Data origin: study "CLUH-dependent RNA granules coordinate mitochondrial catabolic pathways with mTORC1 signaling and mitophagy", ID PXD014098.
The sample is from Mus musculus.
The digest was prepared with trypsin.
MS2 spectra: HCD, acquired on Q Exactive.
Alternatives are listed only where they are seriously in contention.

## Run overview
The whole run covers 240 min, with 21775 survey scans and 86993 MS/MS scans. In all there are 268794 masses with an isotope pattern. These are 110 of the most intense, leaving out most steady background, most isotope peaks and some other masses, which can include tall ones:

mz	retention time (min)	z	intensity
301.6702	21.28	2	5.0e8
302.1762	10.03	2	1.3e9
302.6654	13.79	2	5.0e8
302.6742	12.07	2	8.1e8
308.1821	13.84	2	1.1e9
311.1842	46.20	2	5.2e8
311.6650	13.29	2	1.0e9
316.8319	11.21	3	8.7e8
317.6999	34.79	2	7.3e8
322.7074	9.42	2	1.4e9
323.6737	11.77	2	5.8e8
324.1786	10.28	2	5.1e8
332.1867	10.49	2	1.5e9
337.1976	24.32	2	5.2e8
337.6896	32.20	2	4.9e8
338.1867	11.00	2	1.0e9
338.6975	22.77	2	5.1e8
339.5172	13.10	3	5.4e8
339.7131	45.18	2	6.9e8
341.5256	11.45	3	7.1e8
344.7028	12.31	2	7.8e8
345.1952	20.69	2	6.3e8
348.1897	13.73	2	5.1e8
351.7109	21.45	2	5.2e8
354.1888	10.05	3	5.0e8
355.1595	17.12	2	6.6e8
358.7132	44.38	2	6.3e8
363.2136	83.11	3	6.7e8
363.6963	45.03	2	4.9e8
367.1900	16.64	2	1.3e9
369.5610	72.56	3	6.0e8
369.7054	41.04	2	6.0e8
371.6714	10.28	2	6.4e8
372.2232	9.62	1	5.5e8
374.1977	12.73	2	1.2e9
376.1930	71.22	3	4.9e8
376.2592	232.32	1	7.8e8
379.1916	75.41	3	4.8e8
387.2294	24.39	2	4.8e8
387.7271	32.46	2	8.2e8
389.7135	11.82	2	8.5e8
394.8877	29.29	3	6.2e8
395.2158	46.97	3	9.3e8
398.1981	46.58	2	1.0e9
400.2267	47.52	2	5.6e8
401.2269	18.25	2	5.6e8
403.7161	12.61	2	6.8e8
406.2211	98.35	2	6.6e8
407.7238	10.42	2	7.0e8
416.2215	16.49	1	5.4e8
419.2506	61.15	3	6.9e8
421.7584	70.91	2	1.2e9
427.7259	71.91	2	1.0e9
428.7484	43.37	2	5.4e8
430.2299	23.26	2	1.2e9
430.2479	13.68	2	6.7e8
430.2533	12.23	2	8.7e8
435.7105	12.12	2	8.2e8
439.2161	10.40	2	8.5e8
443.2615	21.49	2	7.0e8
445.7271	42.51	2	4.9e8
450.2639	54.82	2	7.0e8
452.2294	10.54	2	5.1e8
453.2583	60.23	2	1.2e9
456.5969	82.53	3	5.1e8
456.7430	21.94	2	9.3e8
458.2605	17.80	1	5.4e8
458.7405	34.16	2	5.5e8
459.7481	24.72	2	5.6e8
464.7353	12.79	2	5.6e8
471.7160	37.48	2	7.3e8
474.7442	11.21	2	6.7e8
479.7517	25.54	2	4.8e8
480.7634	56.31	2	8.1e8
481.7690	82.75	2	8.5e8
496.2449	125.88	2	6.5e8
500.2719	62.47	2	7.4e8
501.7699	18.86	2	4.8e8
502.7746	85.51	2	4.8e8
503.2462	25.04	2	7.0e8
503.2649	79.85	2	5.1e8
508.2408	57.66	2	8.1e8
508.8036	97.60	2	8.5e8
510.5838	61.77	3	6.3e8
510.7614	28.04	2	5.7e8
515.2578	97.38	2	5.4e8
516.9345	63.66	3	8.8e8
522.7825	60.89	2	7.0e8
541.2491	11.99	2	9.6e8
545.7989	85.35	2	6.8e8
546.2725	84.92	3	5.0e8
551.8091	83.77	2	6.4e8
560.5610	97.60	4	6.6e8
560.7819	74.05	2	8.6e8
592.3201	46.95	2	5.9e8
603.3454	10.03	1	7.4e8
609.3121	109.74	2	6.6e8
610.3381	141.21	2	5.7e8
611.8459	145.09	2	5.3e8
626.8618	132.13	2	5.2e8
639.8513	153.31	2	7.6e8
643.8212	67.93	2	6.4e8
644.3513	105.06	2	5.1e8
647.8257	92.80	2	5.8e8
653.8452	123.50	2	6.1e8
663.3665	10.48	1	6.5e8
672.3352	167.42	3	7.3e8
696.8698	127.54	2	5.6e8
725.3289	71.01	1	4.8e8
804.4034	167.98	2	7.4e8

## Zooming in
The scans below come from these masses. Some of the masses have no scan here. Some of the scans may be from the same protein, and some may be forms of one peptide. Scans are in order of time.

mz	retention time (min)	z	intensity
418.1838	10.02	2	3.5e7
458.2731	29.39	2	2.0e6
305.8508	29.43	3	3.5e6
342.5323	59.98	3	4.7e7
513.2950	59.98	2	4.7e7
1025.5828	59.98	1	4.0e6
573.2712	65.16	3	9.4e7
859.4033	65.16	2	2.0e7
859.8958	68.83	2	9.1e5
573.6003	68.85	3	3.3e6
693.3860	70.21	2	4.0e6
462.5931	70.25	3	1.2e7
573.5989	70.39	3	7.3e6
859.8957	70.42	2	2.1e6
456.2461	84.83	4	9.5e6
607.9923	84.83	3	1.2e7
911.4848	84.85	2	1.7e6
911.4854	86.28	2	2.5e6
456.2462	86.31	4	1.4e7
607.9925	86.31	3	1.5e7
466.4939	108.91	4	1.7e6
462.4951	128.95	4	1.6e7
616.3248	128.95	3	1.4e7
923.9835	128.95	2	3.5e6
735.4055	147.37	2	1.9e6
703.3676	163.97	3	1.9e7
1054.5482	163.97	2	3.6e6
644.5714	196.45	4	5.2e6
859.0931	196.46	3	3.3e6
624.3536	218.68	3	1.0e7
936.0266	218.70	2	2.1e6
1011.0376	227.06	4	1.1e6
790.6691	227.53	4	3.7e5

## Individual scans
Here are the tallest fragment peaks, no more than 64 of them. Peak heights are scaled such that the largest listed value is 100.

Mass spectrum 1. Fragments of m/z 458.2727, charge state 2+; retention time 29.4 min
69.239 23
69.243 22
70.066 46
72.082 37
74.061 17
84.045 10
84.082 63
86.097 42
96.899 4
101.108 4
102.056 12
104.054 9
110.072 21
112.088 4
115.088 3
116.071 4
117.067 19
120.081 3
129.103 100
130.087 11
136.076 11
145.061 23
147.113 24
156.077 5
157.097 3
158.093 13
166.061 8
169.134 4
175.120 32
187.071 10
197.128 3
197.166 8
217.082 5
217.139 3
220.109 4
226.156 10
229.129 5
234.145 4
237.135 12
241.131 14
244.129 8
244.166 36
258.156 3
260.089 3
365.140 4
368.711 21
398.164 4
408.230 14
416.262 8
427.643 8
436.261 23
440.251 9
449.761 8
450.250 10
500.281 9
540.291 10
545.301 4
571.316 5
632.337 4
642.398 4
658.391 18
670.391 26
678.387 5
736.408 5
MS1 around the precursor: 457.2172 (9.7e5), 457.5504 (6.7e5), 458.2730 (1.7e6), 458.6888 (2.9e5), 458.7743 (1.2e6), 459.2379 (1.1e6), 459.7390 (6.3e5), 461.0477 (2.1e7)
Proposed sequence: TRLQ(+0.98)VAAR 99%
Identified fragments:
ion	m/z
imm(V)	72.082
a1	74.061
imm(L/I)	86.097
imm(R-17)	112.088
y1-17	158.093
y1	175.120
y2-17	229.129
b2-17	241.131
b2	258.156
y4	416.262
prec-17(2+)	449.761
b4	500.281
y5	545.301
a6	642.398
y6	658.391
b6	670.391

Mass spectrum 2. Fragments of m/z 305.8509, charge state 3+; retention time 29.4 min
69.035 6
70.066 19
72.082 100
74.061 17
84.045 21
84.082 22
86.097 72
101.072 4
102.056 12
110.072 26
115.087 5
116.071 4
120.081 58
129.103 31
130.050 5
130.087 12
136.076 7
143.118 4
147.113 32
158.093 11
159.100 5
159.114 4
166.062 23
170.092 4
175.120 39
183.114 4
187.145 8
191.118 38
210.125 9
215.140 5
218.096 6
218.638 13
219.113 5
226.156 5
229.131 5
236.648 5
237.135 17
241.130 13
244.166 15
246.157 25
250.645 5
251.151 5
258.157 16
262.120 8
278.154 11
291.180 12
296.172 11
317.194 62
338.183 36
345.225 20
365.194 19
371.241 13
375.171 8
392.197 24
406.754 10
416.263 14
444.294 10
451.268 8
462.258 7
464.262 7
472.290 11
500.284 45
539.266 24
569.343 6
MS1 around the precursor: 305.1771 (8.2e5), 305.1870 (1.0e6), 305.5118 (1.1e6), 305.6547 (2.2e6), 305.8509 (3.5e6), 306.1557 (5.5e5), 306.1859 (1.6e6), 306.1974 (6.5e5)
The same neutral mass as scan 1, in a different charge state and at about the same time. Recurring here: that scan's b2, b4, y1 and y4.
Proposed sequence: TRLQ(+0.98)VAAR 99%
Identified fragments:
ion	m/z
imm(V)	72.082
a1	74.061
imm(L/I)	86.097
y1-17	158.093
y3(2+)	159.100
y1	175.120
y2-17	229.131
b2-17	241.130
y2	246.157
b4(2+)	250.645
b2	258.157
y3	317.194
b3	371.241
y4	416.263
a4	472.290
b4	500.284

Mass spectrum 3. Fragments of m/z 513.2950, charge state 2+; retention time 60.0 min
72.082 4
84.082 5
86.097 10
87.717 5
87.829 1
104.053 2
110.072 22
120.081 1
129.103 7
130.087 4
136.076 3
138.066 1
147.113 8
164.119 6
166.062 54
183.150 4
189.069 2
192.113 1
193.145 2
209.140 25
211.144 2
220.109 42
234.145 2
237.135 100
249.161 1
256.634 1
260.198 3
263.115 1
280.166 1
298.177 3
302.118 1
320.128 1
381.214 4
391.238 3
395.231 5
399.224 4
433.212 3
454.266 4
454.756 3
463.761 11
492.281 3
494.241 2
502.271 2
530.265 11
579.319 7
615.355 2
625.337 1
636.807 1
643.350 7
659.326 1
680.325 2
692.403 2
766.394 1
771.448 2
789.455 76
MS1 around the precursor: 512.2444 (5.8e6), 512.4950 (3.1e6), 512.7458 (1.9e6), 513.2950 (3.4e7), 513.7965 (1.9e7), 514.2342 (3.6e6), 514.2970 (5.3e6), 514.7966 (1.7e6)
Proposed sequence: VHPISTMIK 99%
Identified fragments:
ion	m/z
imm(V)	72.082
imm(K-17)	84.082
imm(L/I)	86.097
imm(M)	104.053
imm(H)	110.072
y1-18	129.103
y1-17	130.087
y1	147.113
internal PI-28	183.150
a2	209.140
internal PI	211.144
b2	237.135
y2	260.198
internal PIS-18	280.166
internal PIS	298.177
internal STM-18	302.118
internal STM	320.128
y3	391.238
y7(2+)	395.231
internal PIST	399.224
internal ISTM	433.212
y8-18(2+)	454.756
y8(2+)	463.761
y4	492.281
internal PISTM	530.265
y5	579.319
internal PISTMI	643.350
y6	692.403
b7	766.394
y7-18	771.448
y7	789.455

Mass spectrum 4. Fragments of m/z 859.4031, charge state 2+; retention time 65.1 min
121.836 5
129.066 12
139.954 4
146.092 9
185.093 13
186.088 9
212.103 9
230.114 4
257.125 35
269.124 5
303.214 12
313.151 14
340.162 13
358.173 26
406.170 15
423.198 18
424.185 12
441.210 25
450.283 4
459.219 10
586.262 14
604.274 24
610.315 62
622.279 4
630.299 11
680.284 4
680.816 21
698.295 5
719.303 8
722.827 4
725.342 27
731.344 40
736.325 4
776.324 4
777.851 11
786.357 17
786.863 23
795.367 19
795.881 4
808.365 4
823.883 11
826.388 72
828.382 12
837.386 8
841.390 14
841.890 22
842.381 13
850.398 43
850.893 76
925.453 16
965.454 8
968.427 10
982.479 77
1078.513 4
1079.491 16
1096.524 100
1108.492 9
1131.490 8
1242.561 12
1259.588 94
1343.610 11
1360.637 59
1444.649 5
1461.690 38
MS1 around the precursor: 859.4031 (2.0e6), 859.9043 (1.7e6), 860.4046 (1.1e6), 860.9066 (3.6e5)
Proposed sequence: AGQTTYNGVTDC(+57.02)FRK 99%
Identified fragments:
ion	m/z
b2	129.066
internal GQ	186.088
internal QT-18	212.103
internal QT	230.114
b3	257.125
y2	303.214
b4-18	340.162
b4	358.173
b5-18	441.210
y3	450.283
b5	459.219
b6-18	604.274
y4	610.315
b6	622.279
y10(2+)	630.299
y11(2+)	680.816
b7-17	719.303
y12-17(2+)	722.827
y5	725.342
y12(2+)	731.344
b7	736.325
b8-17	776.324
b14(2+)	786.357
y13-17(2+)	786.863
y13(2+)	795.367
y14(2+)	823.883
y6	826.388
prec-18(2+)	850.398
prec-17(2+)	850.893
y7	925.453
y8-17	965.454
y8	982.479
y9-18	1078.513
y9-17	1079.491
y9	1096.524
b11	1108.492
y10-17	1242.561
y10	1259.588
y11-17	1343.610
y11	1360.637
y12-17	1444.649
y12	1461.690

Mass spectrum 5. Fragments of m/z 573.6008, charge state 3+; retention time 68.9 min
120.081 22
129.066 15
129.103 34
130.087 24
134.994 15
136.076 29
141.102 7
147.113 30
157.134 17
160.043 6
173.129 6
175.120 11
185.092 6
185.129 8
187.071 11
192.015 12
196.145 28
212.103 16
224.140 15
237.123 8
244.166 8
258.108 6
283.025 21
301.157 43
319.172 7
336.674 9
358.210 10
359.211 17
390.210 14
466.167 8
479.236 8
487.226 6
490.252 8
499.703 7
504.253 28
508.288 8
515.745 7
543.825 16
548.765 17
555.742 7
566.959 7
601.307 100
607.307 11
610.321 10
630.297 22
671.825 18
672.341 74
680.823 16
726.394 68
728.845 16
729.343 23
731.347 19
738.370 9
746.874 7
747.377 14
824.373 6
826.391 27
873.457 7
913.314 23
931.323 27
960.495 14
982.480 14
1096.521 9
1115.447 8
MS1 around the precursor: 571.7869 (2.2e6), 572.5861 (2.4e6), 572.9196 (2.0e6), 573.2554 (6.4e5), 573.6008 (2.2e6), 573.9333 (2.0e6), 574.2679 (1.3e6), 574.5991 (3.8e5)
Against scan 4, this peptide measures about 0.99 Da heavier. Shared peaks include that scan's b2, y4, y6, y8, y9, y10(2+), y11(2+) and y12(2+). Moved by the same mass, divided by the ion's charge: that scan's b3 to 258.108, y14(2+) to 824.373.
Proposed sequence: AGQ(+0.98)TTYNGVTDC(+57.02)FRK 98%
Identified fragments:
ion	m/z
imm(F)	120.081
b2	129.066
y1-18	129.103
y1-17	130.087
imm(Y)	136.076
y1	147.113
b3	258.108
y9(2+)	548.765
y4	610.321
y10(2+)	630.297
y11-18(2+)	671.825
y11(2+)	680.823
y12(2+)	731.347
y14(2+)	824.373
y6	826.391
y8	982.480
y9	1096.521

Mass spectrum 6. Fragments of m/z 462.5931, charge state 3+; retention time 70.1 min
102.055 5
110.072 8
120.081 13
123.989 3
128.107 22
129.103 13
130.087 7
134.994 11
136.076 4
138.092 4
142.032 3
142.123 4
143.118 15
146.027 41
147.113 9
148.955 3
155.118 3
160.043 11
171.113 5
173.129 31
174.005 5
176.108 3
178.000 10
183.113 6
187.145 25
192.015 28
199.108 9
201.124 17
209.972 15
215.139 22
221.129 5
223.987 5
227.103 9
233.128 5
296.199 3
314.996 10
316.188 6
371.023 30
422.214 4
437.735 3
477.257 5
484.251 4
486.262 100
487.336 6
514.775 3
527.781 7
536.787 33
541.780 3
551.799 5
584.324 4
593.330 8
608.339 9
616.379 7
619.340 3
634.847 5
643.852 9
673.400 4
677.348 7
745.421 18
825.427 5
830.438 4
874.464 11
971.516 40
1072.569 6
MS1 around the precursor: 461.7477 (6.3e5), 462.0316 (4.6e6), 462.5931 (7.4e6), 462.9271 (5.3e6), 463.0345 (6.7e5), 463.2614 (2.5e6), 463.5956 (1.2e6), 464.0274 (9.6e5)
Proposed sequence: VTLTPEEEARLK 99%
Identified fragments:
ion	m/z
imm(E)	102.055
y1-18	129.103
y1-17	130.087
y1	147.113
internal TP-28	171.113
a2	173.129
b2-18	183.113
internal TL-28	187.145
internal TP	199.108
b2	201.124
internal TL	215.139
internal PE	227.103
b3-18	296.199
internal TLT	316.188
y7(2+)	437.735
y8-18(2+)	477.257
y8(2+)	486.262
y4	487.336
y9-18(2+)	527.781
y9(2+)	536.787
y10-18(2+)	584.324
y10(2+)	593.330
y5	616.379
y11-18(2+)	634.847
y11(2+)	643.852
y6	745.421
y7	874.464
y8	971.516
y9	1072.569

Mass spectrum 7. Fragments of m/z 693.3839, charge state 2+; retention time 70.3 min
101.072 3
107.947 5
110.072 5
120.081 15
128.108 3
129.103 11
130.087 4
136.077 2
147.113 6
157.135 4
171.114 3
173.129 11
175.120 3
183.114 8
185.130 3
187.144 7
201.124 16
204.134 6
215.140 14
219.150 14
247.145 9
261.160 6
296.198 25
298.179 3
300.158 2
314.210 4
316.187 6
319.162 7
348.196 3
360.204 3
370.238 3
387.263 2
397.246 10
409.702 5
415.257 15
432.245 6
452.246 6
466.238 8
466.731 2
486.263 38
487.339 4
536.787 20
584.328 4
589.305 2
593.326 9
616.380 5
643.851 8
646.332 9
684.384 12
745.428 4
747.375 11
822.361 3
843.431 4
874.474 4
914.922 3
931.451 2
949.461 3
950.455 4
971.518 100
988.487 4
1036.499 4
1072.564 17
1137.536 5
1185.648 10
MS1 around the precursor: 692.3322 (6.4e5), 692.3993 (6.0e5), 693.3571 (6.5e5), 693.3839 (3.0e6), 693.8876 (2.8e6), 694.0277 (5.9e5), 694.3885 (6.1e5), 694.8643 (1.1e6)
The same neutral mass as scan 6, in a different charge state and at about the same time. Recurring here: that scan's y6, y7, y8, y8(2+), y9, y9(2+), y10(2+) and y11(2+).
Proposed sequence: VTLTPEEEARLK 99%
Identified fragments:
ion	m/z
y1-18	129.103
y1-17	130.087
y1	147.113
a2	173.129
b2-18	183.114
internal TL-28	187.144
b2	201.124
internal TL	215.140
b3-18	296.198
internal TLT-18	298.179
b3	314.210
internal TLT	316.187
a4	387.263
b4-18	397.246
b4	415.257
y8(2+)	486.263
y4	487.339
y9(2+)	536.787
y10-18(2+)	584.328
y10(2+)	593.326
y5	616.380
y11(2+)	643.851
prec-18(2+)	684.384
y6	745.428
y7	874.474
y8	971.518
y9	1072.564
y10	1185.648

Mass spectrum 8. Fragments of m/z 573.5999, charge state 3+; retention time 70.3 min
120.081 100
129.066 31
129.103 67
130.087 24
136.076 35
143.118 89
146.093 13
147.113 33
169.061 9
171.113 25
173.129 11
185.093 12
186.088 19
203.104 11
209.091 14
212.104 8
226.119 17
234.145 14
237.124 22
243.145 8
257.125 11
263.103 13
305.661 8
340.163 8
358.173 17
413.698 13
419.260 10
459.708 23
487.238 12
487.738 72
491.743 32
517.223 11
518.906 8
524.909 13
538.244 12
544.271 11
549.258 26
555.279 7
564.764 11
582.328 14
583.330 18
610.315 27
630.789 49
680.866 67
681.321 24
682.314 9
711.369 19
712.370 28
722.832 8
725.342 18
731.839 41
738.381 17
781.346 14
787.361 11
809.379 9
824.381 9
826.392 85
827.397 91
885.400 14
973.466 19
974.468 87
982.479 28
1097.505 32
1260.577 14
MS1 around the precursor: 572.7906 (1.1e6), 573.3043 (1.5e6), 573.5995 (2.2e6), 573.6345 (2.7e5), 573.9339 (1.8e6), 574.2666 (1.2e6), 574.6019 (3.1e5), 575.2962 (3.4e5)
The same precursor as scan 5. A modification may sit on another residue here, which would move the fragments between the two sites. Shared peaks include that scan's b2, y1, y4, y6, y8 and y14(2+).
Proposed sequence: AGQTTYN(+0.98)GVTDC(+57.02)FRK 99%
Identified fragments:
ion	m/z
imm(F)	120.081
b2	129.066
y1-18	129.103
y1-17	130.087
imm(Y)	136.076
y1	147.113
internal TT-18	185.093
internal GQ	186.088
internal TT	203.104
b3	257.125
y4(2+)	305.661
b4-18	340.163
b4	358.173
y6(2+)	413.698
y8(2+)	491.743
y9(2+)	549.258
y4	610.315
y10(2+)	630.789
y11(2+)	681.321
y12-18(2+)	722.832
y5	725.342
y12(2+)	731.839
y13-17(2+)	787.361
y14(2+)	824.381
y6	826.392
y8	982.479
y9	1097.505
y10	1260.577

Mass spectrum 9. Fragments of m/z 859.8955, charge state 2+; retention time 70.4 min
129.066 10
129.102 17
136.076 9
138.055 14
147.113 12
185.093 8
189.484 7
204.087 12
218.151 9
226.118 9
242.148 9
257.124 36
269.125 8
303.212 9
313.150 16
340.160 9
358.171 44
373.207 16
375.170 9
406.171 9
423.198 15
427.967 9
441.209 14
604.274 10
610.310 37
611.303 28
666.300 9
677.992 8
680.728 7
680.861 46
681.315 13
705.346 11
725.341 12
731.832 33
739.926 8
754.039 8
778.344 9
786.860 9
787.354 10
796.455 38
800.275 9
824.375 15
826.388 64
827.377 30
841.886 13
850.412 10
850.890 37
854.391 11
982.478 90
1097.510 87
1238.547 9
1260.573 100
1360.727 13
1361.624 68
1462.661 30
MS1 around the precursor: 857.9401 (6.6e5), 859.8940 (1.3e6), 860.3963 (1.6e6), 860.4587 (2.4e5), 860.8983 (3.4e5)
The same neutral mass as scan 8, in a different charge state and at about the same time. Recurring here: scan 8's y5, y6, y8, y9, y10, y11(2+), y12(2+) and y14(2+).
Proposed sequence: AGQTTYN(+0.98)GVTDC(+57.02)FRK 99%
Identified fragments:
ion	m/z
b2	129.066
y1-18	129.102
imm(Y)	136.076
y1	147.113
b3	257.124
y2	303.212
b4-18	340.160
b4	358.171
b5-18	441.209
b6-18	604.274
y4	610.310
y11(2+)	681.315
y5	725.341
y12(2+)	731.832
y13-18(2+)	786.860
y13-17(2+)	787.354
y14(2+)	824.375
y6	826.388
prec-18(2+)	850.890
y8	982.478
y9	1097.510
y10	1260.573
y11	1361.624
y12	1462.661

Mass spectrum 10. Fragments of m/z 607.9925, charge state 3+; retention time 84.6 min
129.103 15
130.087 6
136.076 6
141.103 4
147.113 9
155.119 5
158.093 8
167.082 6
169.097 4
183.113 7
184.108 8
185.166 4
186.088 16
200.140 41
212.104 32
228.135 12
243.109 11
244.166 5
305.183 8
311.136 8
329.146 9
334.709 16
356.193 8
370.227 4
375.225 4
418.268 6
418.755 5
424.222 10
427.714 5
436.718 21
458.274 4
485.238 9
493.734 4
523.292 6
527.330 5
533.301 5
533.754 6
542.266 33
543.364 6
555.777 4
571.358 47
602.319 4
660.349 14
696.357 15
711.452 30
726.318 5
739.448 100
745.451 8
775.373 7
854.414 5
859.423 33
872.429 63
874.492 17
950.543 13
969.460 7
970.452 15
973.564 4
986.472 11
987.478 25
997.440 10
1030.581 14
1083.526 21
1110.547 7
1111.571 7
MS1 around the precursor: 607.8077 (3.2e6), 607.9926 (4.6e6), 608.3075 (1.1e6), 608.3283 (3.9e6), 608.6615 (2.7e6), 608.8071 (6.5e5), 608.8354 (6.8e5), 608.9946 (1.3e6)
Proposed sequence: SRITLPAPNPDHVGGYK 99%
Identified fragments:
ion	m/z
y1-18	129.103
y1-17	130.087
imm(Y)	136.076
internal PA-28	141.103
y1	147.113
internal PA	169.097
internal PN-28	184.108
internal PN	212.104
b6(2+)	334.709
b7(2+)	370.227
b8(2+)	418.755
y4	424.222
y8-18(2+)	427.714
y8(2+)	436.718
b4	458.274
y9(2+)	493.734
y5	523.292
y10-17(2+)	533.754
y10(2+)	542.266
a5	543.364
b5	571.358
prec-17(3+)	602.319
y6	660.349
a7	711.452
b7	739.448
y7	775.373
y8-18	854.414
y8	872.429
b9	950.543
y9	986.472
b10-17	1030.581
y10	1083.526

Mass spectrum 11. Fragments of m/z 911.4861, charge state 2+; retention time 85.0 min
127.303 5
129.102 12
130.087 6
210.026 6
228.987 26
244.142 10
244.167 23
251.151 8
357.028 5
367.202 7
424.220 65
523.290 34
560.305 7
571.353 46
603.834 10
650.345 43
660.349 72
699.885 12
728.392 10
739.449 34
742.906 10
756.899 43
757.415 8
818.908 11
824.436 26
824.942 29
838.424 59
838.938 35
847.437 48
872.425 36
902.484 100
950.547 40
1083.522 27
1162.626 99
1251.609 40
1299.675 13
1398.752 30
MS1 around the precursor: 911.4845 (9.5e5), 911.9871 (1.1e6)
The same neutral mass as scan 10, in a different charge state and at about the same time. Shared peaks include that scan's b5, b7, b9, y4, y5, y6, y8 and y10.
Proposed sequence: SRITLPAPNPDHVGGYK 99%
Identified fragments:
ion	m/z
y1-18	129.102
y1-17	130.087
b2	244.142
y3	367.202
y4	424.220
y5	523.290
b5	571.353
b12(2+)	650.345
y6	660.349
b13(2+)	699.885
b14(2+)	728.392
b7	739.449
b15(2+)	756.899
b16(2+)	838.424
y8	872.425
prec-18(2+)	902.484
b9	950.547
y10	1083.522
b11	1162.626
y12	1251.609
b12	1299.675
b13	1398.752

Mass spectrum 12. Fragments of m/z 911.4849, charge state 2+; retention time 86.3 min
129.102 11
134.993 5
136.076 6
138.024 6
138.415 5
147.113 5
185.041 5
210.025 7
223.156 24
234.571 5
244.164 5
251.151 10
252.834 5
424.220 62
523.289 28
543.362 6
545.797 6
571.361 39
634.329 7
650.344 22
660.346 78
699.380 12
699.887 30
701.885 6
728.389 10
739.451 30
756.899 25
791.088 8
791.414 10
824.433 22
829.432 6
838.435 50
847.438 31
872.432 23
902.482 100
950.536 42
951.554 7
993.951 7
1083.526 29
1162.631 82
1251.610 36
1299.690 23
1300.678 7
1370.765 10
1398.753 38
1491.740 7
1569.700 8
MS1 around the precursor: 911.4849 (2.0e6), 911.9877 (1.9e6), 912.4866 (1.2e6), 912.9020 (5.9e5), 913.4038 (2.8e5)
Same neutral mass as scan 10, in a different charge state, but 2 min later. The peaks in common include that scan's b7, b9, y1, y4, y5, y6, y8 and y10.
Proposed sequence: SRITLPAPNPDHVGGYK 99%
Identified fragments:
ion	m/z
y1-18	129.102
imm(Y)	136.076
y1	147.113
y4	424.220
y5	523.289
a5	543.362
b5	571.361
b12(2+)	650.344
y6	660.346
b13(2+)	699.887
b14(2+)	728.389
b7	739.451
b15(2+)	756.899
b16-18(2+)	829.432
b16(2+)	838.435
y8	872.432
prec-18(2+)	902.482
b9	950.536
y10	1083.526
b11	1162.631
y12	1251.610
b12	1299.690
a13	1370.765
b13	1398.753

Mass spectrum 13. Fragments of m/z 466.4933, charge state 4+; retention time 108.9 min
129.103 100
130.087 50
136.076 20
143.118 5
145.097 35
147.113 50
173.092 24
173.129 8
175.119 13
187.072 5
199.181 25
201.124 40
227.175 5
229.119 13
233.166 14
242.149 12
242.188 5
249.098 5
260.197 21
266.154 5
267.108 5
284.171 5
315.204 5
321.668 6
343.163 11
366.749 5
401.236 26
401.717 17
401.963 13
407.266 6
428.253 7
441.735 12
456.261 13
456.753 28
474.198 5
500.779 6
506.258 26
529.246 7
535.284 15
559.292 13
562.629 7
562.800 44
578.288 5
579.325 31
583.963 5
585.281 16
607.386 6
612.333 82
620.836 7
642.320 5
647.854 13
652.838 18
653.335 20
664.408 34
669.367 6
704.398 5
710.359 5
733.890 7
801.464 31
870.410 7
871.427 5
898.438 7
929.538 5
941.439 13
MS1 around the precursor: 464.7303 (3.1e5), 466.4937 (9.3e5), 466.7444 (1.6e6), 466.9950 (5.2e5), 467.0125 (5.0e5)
Proposed sequence: LKGEMM(+15.99)DLQHGSLFLK 99%
Identified fragments:
ion	m/z
y1-18	129.103
y1-17	130.087
y1	147.113
b2	242.188
y2	260.197
y7(2+)	401.236
y3	407.266
b4	428.253
y8-18(2+)	456.261
y8-17(2+)	456.753
b5	559.292
y10(2+)	579.325
y15(3+)	583.963
y5	607.386
y11-64(2+)	620.836
y11(2+)	652.838
y11(2+) iso1	653.335
y6	664.408
y7	801.464
y8	929.538

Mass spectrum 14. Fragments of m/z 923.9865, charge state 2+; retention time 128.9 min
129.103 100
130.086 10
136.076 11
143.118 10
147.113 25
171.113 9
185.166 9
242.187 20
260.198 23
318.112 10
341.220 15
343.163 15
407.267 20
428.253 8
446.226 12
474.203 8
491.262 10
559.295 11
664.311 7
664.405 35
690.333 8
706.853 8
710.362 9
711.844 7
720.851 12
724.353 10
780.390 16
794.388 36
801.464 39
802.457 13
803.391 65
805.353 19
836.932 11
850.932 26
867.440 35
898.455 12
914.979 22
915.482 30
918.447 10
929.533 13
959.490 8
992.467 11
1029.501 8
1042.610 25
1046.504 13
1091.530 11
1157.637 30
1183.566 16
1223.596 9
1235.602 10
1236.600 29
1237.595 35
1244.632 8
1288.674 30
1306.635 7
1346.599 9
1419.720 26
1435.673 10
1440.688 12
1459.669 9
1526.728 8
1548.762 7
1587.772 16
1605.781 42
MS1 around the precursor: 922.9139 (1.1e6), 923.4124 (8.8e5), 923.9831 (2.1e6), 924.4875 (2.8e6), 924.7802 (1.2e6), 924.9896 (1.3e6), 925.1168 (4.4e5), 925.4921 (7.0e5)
Compared with scan 13, this peptide measures about 15.99 Da lighter. Recurring here: that scan's b4, b5, y1, y2, y3, y6, y7 and y8.
Proposed sequence: LKGEMMDLQHGSLFLK 99%
Identified fragments:
ion	m/z
y1-18	129.103
y1-17	130.086
y1	147.113
b2	242.187
y2	260.198
internal GEM	318.112
y3	407.267
b4	428.253
b5	559.295
b12(2+)	664.311
y6	664.405
b6	690.333
y12(2+)	710.362
b13-18(2+)	711.844
b13(2+)	720.851
b14(2+)	794.388
y7	801.464
y14(2+)	803.391
b7	805.353
b15(2+)	850.932
y15(2+)	867.440
prec-18(2+)	914.979
prec-17(2+)	915.482
b8	918.447
y8	929.533
y9	1042.610
b9	1046.504
y10	1157.637
b10	1183.566
y11	1288.674
y12	1419.720
b13	1440.688
y13	1548.762
b14	1587.772
y14	1605.781

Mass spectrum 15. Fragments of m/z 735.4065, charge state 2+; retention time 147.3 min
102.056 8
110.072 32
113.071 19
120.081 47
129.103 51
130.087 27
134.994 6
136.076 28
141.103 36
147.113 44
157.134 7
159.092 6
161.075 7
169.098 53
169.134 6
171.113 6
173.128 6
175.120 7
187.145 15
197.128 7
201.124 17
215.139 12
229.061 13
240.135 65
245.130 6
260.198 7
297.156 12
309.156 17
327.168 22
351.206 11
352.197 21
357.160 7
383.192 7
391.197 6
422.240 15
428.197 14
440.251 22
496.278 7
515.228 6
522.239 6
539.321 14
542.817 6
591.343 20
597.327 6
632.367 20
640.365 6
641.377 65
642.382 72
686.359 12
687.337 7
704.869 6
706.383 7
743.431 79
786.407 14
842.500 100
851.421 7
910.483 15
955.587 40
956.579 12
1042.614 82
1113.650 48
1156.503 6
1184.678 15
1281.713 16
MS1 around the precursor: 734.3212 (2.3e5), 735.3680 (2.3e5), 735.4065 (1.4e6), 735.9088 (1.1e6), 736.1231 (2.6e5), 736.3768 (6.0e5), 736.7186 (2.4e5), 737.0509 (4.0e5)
Proposed sequence: GMPAASLVTPADVIK 99%
Identified fragments:
ion	m/z
y1-18	129.103
y1-17	130.087
internal PA-28	141.103
y1	147.113
a2	161.075
internal PA	169.098
internal SL-28	173.128
internal SL	201.124
internal PAA	240.135
y2	260.198
internal PAAS	327.168
b4	357.160
internal PADV	383.192
b5	428.197
internal PAASL	440.251
internal PADVI	496.278
b6	515.228
internal PAASLV	539.321
y13-18(2+)	632.367
y13(2+)	641.377
y6	642.382
y7	743.431
y8	842.500
y9	955.587
y10	1042.614
y11	1113.650
y12	1184.678

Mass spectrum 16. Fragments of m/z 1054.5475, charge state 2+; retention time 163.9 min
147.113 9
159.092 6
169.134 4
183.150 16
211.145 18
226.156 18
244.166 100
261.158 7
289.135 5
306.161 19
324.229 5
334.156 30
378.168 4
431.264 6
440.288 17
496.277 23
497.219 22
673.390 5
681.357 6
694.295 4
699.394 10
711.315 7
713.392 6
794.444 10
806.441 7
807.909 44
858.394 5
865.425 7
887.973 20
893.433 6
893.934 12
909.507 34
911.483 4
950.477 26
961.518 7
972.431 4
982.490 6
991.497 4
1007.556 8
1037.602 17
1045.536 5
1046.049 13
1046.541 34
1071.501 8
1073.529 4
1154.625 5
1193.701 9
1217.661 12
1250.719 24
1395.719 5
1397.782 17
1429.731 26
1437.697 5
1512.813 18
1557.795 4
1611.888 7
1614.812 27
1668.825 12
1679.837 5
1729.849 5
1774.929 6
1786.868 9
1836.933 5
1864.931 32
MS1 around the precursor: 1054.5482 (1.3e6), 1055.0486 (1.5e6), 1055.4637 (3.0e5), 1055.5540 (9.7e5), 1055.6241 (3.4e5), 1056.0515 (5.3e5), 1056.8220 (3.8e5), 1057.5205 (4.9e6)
Proposed sequence: WFYVDFGGVKPVGSEPVPK 99%
Identified fragments:
ion	m/z
y1	147.113
imm(W)	159.092
y2-18	226.156
y2	244.166
a2	306.161
b2	334.156
internal YVD	378.168
y4	440.288
b3	497.219
y14(2+)	699.394
b5	711.315
y7	713.392
y8-18	794.444
y16(2+)	806.441
b6	858.394
y17(2+)	887.973
y9	909.507
y18(2+)	961.518
b8	972.431
y10	1037.602
prec-18(2+)	1045.536
prec-17(2+)	1046.049
b9	1071.501
y12	1193.701
y13	1250.719
b12	1395.719
y14	1397.782
y15	1512.813
y16	1611.888
b15	1668.825
y17	1774.929
a17	1836.933
b17	1864.931

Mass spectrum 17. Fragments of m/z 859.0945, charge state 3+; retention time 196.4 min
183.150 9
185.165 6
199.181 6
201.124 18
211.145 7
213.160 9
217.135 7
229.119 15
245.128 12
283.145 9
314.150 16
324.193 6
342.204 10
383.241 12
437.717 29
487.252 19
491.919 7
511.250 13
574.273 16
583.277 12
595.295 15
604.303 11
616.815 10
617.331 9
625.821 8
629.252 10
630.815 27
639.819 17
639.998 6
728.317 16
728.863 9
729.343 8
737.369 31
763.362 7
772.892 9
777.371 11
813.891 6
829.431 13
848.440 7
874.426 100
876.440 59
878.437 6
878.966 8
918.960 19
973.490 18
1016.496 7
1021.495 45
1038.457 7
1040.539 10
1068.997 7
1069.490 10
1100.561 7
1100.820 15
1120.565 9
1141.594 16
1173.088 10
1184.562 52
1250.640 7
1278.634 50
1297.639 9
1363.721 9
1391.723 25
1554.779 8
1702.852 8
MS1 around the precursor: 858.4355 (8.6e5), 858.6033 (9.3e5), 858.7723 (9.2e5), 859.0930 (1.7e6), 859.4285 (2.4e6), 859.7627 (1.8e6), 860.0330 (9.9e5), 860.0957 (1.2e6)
Proposed sequence: AC(+57.02)FLRDIPFSAIYFPC(+57.02)YAHVK 99%
Identified fragments:
ion	m/z
internal IP-28	183.150
internal DI-28	201.124
internal IP	211.145
internal PF-28	217.135
internal DI	229.119
internal PF	245.128
y3	383.241
y7(2+)	437.717
b8(2+)	487.252
y8(2+)	511.250
b10-18(2+)	595.295
b10(2+)	604.303
internal PC(+57.02)YAH	629.252
b11-18(2+)	630.815
b11(2+)	639.819
internal PC(+57.02)YAHV	728.317
b6	763.362
y6	777.371
y7	874.426
b7	876.440
b8	973.490
y8	1021.495
b9	1120.565
y9	1184.562
a11	1250.640
b11	1278.634
y10	1297.639
a12	1363.721
b12	1391.723
b13	1554.779

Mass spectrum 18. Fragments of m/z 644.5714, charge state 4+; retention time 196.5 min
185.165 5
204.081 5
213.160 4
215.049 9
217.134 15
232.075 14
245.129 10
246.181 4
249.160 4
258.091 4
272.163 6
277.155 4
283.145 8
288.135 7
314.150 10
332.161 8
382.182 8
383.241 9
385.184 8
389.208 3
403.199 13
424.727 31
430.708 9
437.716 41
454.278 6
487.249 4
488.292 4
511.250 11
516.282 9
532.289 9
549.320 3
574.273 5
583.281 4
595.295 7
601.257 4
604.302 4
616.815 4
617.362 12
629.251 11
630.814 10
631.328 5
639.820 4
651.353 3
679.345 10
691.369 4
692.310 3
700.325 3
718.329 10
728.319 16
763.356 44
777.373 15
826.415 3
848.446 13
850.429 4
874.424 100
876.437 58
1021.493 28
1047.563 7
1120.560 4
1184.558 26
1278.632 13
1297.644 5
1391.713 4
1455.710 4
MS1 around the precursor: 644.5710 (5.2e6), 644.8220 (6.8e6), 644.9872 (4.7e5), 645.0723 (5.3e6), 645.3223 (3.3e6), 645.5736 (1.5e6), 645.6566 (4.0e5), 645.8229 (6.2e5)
The same neutral mass as scan 17, in a different charge state and at about the same time. Recurring here: that scan's y3, y6, y7, y7(2+), y8, y8(2+), y9 and y10.
Proposed sequence: AC(+57.02)FLRDIPFSAIYFPC(+57.02)YAHVK 99%
Identified fragments:
ion	m/z
a2	204.081
internal PF-28	217.134
b2	232.075
internal PF	245.129
y2	246.181
internal IY-28	249.160
internal PC(+57.02)	258.091
internal SAI	272.163
internal IY	277.155
internal PFS-18	314.150
internal PFS	332.161
b6(2+)	382.182
y3	383.241
internal PFSA	403.199
y7(2+)	437.716
y4	454.278
b8(2+)	487.249
y8(2+)	511.250
internal PFSAI	516.282
internal FLRD	532.289
b10-18(2+)	595.295
b10(2+)	604.302
internal PC(+57.02)YAH	629.251
b11-18(2+)	630.814
b11(2+)	639.820
internal PFSAIY	679.345
internal PC(+57.02)YAHV	728.319
b6	763.356
y6	777.373
a7	848.446
y7	874.424
b7	876.437
y8	1021.493
b9	1120.560
y9	1184.558
b11	1278.632
y10	1297.644
b12	1391.713
y12	1455.710

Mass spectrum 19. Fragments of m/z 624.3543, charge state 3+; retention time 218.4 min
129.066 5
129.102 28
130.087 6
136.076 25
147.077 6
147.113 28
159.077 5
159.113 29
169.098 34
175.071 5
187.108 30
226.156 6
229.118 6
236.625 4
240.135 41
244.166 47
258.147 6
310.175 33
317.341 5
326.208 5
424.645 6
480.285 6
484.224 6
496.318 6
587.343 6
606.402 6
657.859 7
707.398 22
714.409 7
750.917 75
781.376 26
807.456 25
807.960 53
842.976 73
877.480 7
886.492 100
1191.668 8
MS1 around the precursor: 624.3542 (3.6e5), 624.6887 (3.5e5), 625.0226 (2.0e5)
Proposed sequence: VSALSVVRDLGFFGIYK 99%
Identified fragments:
ion	m/z
y1-18	129.102
y1-17	130.087
imm(Y)	136.076
y2-17(2+)	147.077
y1	147.113
internal SA	159.077
a2	159.113
b2-18	169.098
b2	187.108
internal DL	229.118
b3-18	240.135
b3	258.147
y2	310.175
y4	480.285
y11(2+)	657.859
y12(2+)	707.398
y13(2+)	750.917
y14(2+)	807.456
y15(2+)	842.976
y16-18(2+)	877.480
y16(2+)	886.492

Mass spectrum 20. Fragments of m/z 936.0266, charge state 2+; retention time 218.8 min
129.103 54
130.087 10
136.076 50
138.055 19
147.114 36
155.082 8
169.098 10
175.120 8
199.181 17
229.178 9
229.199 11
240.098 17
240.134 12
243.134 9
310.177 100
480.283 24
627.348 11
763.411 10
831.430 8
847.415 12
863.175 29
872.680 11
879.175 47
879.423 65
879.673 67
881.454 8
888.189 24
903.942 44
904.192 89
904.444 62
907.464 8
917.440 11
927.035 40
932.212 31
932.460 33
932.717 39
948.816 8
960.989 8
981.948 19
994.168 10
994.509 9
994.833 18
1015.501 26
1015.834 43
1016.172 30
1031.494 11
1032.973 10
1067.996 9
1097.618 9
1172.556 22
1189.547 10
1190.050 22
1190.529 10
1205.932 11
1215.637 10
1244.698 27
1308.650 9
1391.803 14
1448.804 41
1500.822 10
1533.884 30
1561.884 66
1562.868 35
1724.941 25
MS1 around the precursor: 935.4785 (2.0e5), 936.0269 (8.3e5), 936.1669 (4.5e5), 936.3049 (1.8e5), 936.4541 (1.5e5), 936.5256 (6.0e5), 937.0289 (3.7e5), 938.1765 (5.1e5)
The same neutral mass as scan 19, at another charge and at about the same time. Recurring here: that scan's y1, y2 and y4.
Proposed sequence: VSALSVVRDLGFFGIYK 99%
Identified fragments:
ion	m/z
y1-18	129.103
y1-17	130.087
imm(Y)	136.076
y1	147.114
b2-18	169.098
b3-18	240.134
y2	310.177
y4	480.283
y5	627.348
y7	831.430
prec-18(2+)	927.035
b11	1097.618
y10	1215.637
b12	1244.698
b14	1448.804
y13	1500.822
a15	1533.884
b15	1561.884
b16	1724.941

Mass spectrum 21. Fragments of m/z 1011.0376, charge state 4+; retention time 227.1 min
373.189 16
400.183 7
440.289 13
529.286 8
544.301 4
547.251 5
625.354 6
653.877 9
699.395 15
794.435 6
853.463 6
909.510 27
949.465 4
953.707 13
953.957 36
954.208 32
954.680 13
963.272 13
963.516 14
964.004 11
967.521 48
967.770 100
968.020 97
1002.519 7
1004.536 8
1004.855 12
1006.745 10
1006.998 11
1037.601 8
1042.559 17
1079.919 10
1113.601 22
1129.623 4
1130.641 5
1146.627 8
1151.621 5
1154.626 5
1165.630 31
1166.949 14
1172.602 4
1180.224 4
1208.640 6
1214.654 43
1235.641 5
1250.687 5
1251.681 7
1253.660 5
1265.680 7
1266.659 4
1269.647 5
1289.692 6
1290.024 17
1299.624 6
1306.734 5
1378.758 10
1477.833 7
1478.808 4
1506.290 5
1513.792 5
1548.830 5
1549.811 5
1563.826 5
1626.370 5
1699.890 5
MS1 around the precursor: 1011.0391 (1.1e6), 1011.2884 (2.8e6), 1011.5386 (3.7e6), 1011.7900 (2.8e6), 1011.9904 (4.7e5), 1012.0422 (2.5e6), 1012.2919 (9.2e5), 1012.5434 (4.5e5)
Relative to scan 16, this peptide measures about 1933.04 Da heavier. Recurring here: that scan's y4, y9, y10 and y14(2+).
Proposed sequence: SSPQFGVTLLTYELLQRWFYVDFGGVKPVGSEPVPK 90%
Identified fragments:
ion	m/z
internal PQF	373.189
b4	400.183
y4	440.289
b5	547.251
y14(2+)	699.395
y8-18	794.435
y9	909.510
b17(2+)	967.521
b17(2+) iso1	968.020
y26(3+)	1004.536
y10	1037.601
y28(3+)	1079.919
y29(3+)	1113.601
y30(3+)	1146.627
y31(3+)	1165.630
y32(3+)	1214.654
b34(3+)	1266.659
y34(3+)	1289.692
y34(3+) iso1	1290.024
y26(2+)	1506.290

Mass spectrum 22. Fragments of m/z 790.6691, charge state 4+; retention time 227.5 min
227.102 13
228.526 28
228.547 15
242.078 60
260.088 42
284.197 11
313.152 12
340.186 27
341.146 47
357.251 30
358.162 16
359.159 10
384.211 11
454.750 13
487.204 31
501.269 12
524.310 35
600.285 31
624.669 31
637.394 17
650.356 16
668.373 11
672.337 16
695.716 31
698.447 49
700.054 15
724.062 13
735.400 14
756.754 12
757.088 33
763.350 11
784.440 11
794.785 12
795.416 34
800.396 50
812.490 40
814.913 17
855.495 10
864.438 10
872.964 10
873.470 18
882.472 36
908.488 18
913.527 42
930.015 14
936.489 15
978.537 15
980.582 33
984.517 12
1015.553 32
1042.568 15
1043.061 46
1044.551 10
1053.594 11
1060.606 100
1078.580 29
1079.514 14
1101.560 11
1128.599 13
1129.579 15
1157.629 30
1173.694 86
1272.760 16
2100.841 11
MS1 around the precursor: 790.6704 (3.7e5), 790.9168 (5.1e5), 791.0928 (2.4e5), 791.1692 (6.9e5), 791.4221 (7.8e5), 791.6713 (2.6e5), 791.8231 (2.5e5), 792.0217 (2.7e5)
Proposed sequence: DGSVPLLAEIFAGGC(+57.02)AGGSQVIFTNPLEIVK 90%
Identified fragments:
ion	m/z
b3-18	242.078
b3	260.088
internal TNP	313.152
internal PLE	340.186
b4-18	341.146
b4	359.159
internal PLLAE	524.310
internal PLLAEI	637.394
y6	698.447
b8-18	735.400
y7	812.490
y18-18(2+)	936.489
y9	1060.606
y10	1173.694
y11	1272.760

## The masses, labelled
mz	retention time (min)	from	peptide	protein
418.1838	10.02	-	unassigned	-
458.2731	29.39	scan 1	TRLQ(+0.98)VAAR	Slc25a13 (or a close relative)
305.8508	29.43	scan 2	TRLQ(+0.98)VAAR	Slc25a13 (or a close relative)
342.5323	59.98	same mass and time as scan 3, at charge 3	VHPISTMIK	Ldha
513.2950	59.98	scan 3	VHPISTMIK	Ldha
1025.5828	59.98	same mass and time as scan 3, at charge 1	VHPISTMIK	Ldha
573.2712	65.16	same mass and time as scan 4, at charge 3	AGQTTYNGVTDC(+57.02)FRK	Slc25a13
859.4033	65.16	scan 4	AGQTTYNGVTDC(+57.02)FRK	Slc25a13
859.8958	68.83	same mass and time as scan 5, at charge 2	AGQ(+0.98)TTYNGVTDC(+57.02)FRK	Slc25a13
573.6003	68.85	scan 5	AGQ(+0.98)TTYNGVTDC(+57.02)FRK	Slc25a13
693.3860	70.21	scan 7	VTLTPEEEARLK	Ldha
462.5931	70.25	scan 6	VTLTPEEEARLK	Ldha
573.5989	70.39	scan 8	AGQTTYN(+0.98)GVTDC(+57.02)FRK	Slc25a13
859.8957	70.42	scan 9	AGQTTYN(+0.98)GVTDC(+57.02)FRK	Slc25a13
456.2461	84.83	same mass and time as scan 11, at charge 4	SRITLPAPNPDHVGGYK	Slc25a13
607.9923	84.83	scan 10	SRITLPAPNPDHVGGYK	Slc25a13
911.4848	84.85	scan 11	SRITLPAPNPDHVGGYK	Slc25a13
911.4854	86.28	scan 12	SRITLPAPNPDHVGGYK	Slc25a13
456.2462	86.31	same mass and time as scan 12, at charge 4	SRITLPAPNPDHVGGYK	Slc25a13
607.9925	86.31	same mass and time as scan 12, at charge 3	SRITLPAPNPDHVGGYK	Slc25a13
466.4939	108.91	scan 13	LKGEMM(+15.99)DLQHGSLFLK	Ldha
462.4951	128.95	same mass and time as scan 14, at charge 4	LKGEMMDLQHGSLFLK	Ldha
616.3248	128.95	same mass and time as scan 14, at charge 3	LKGEMMDLQHGSLFLK	Ldha
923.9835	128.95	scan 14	LKGEMMDLQHGSLFLK	Ldha
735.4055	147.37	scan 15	GMPAASLVTPADVIK	Slc25a13
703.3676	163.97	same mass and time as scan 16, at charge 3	WFYVDFGGVKPVGSEPVPK	Slc25a13
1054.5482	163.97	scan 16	WFYVDFGGVKPVGSEPVPK	Slc25a13
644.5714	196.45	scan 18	AC(+57.02)FLRDIPFSAIYFPC(+57.02)YAHVK	Slc25a13
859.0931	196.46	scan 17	AC(+57.02)FLRDIPFSAIYFPC(+57.02)YAHVK	Slc25a13
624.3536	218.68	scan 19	VSALSVVRDLGFFGIYK	Slc25a13
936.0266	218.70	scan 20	VSALSVVRDLGFFGIYK	Slc25a13
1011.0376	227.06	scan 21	SSPQFGVTLLTYELLQRWFYVDFGGVKPVGSEPVPK	Slc25a13
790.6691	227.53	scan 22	DGSVPLLAEIFAGGC(+57.02)AGGSQVIFTNPLEIVK	Slc25a13

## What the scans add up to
- Scans 1, 2, 4, 5, 8, 9, 10, 11, 12, 15, 16, 17, 18, 19, 20, 21 and 22: 9 peptides of Electrogenic aspartate/glutamate antiporter SLC25A13, mitochondrial (Slc25a13, Q9QXX4). These scans cover residues 424-454, 469-485, 489-509, 532-569 and 590-642 of its 676 residues. 1 of the peptides could also come from a close relative.
- Scans 3, 6, 7, 13 and 14: 3 peptides of L-lactate dehydrogenase A chain (Ldha, P06151). These scans cover residues 58-73, 270-278 and 306-317 of its 332 residues.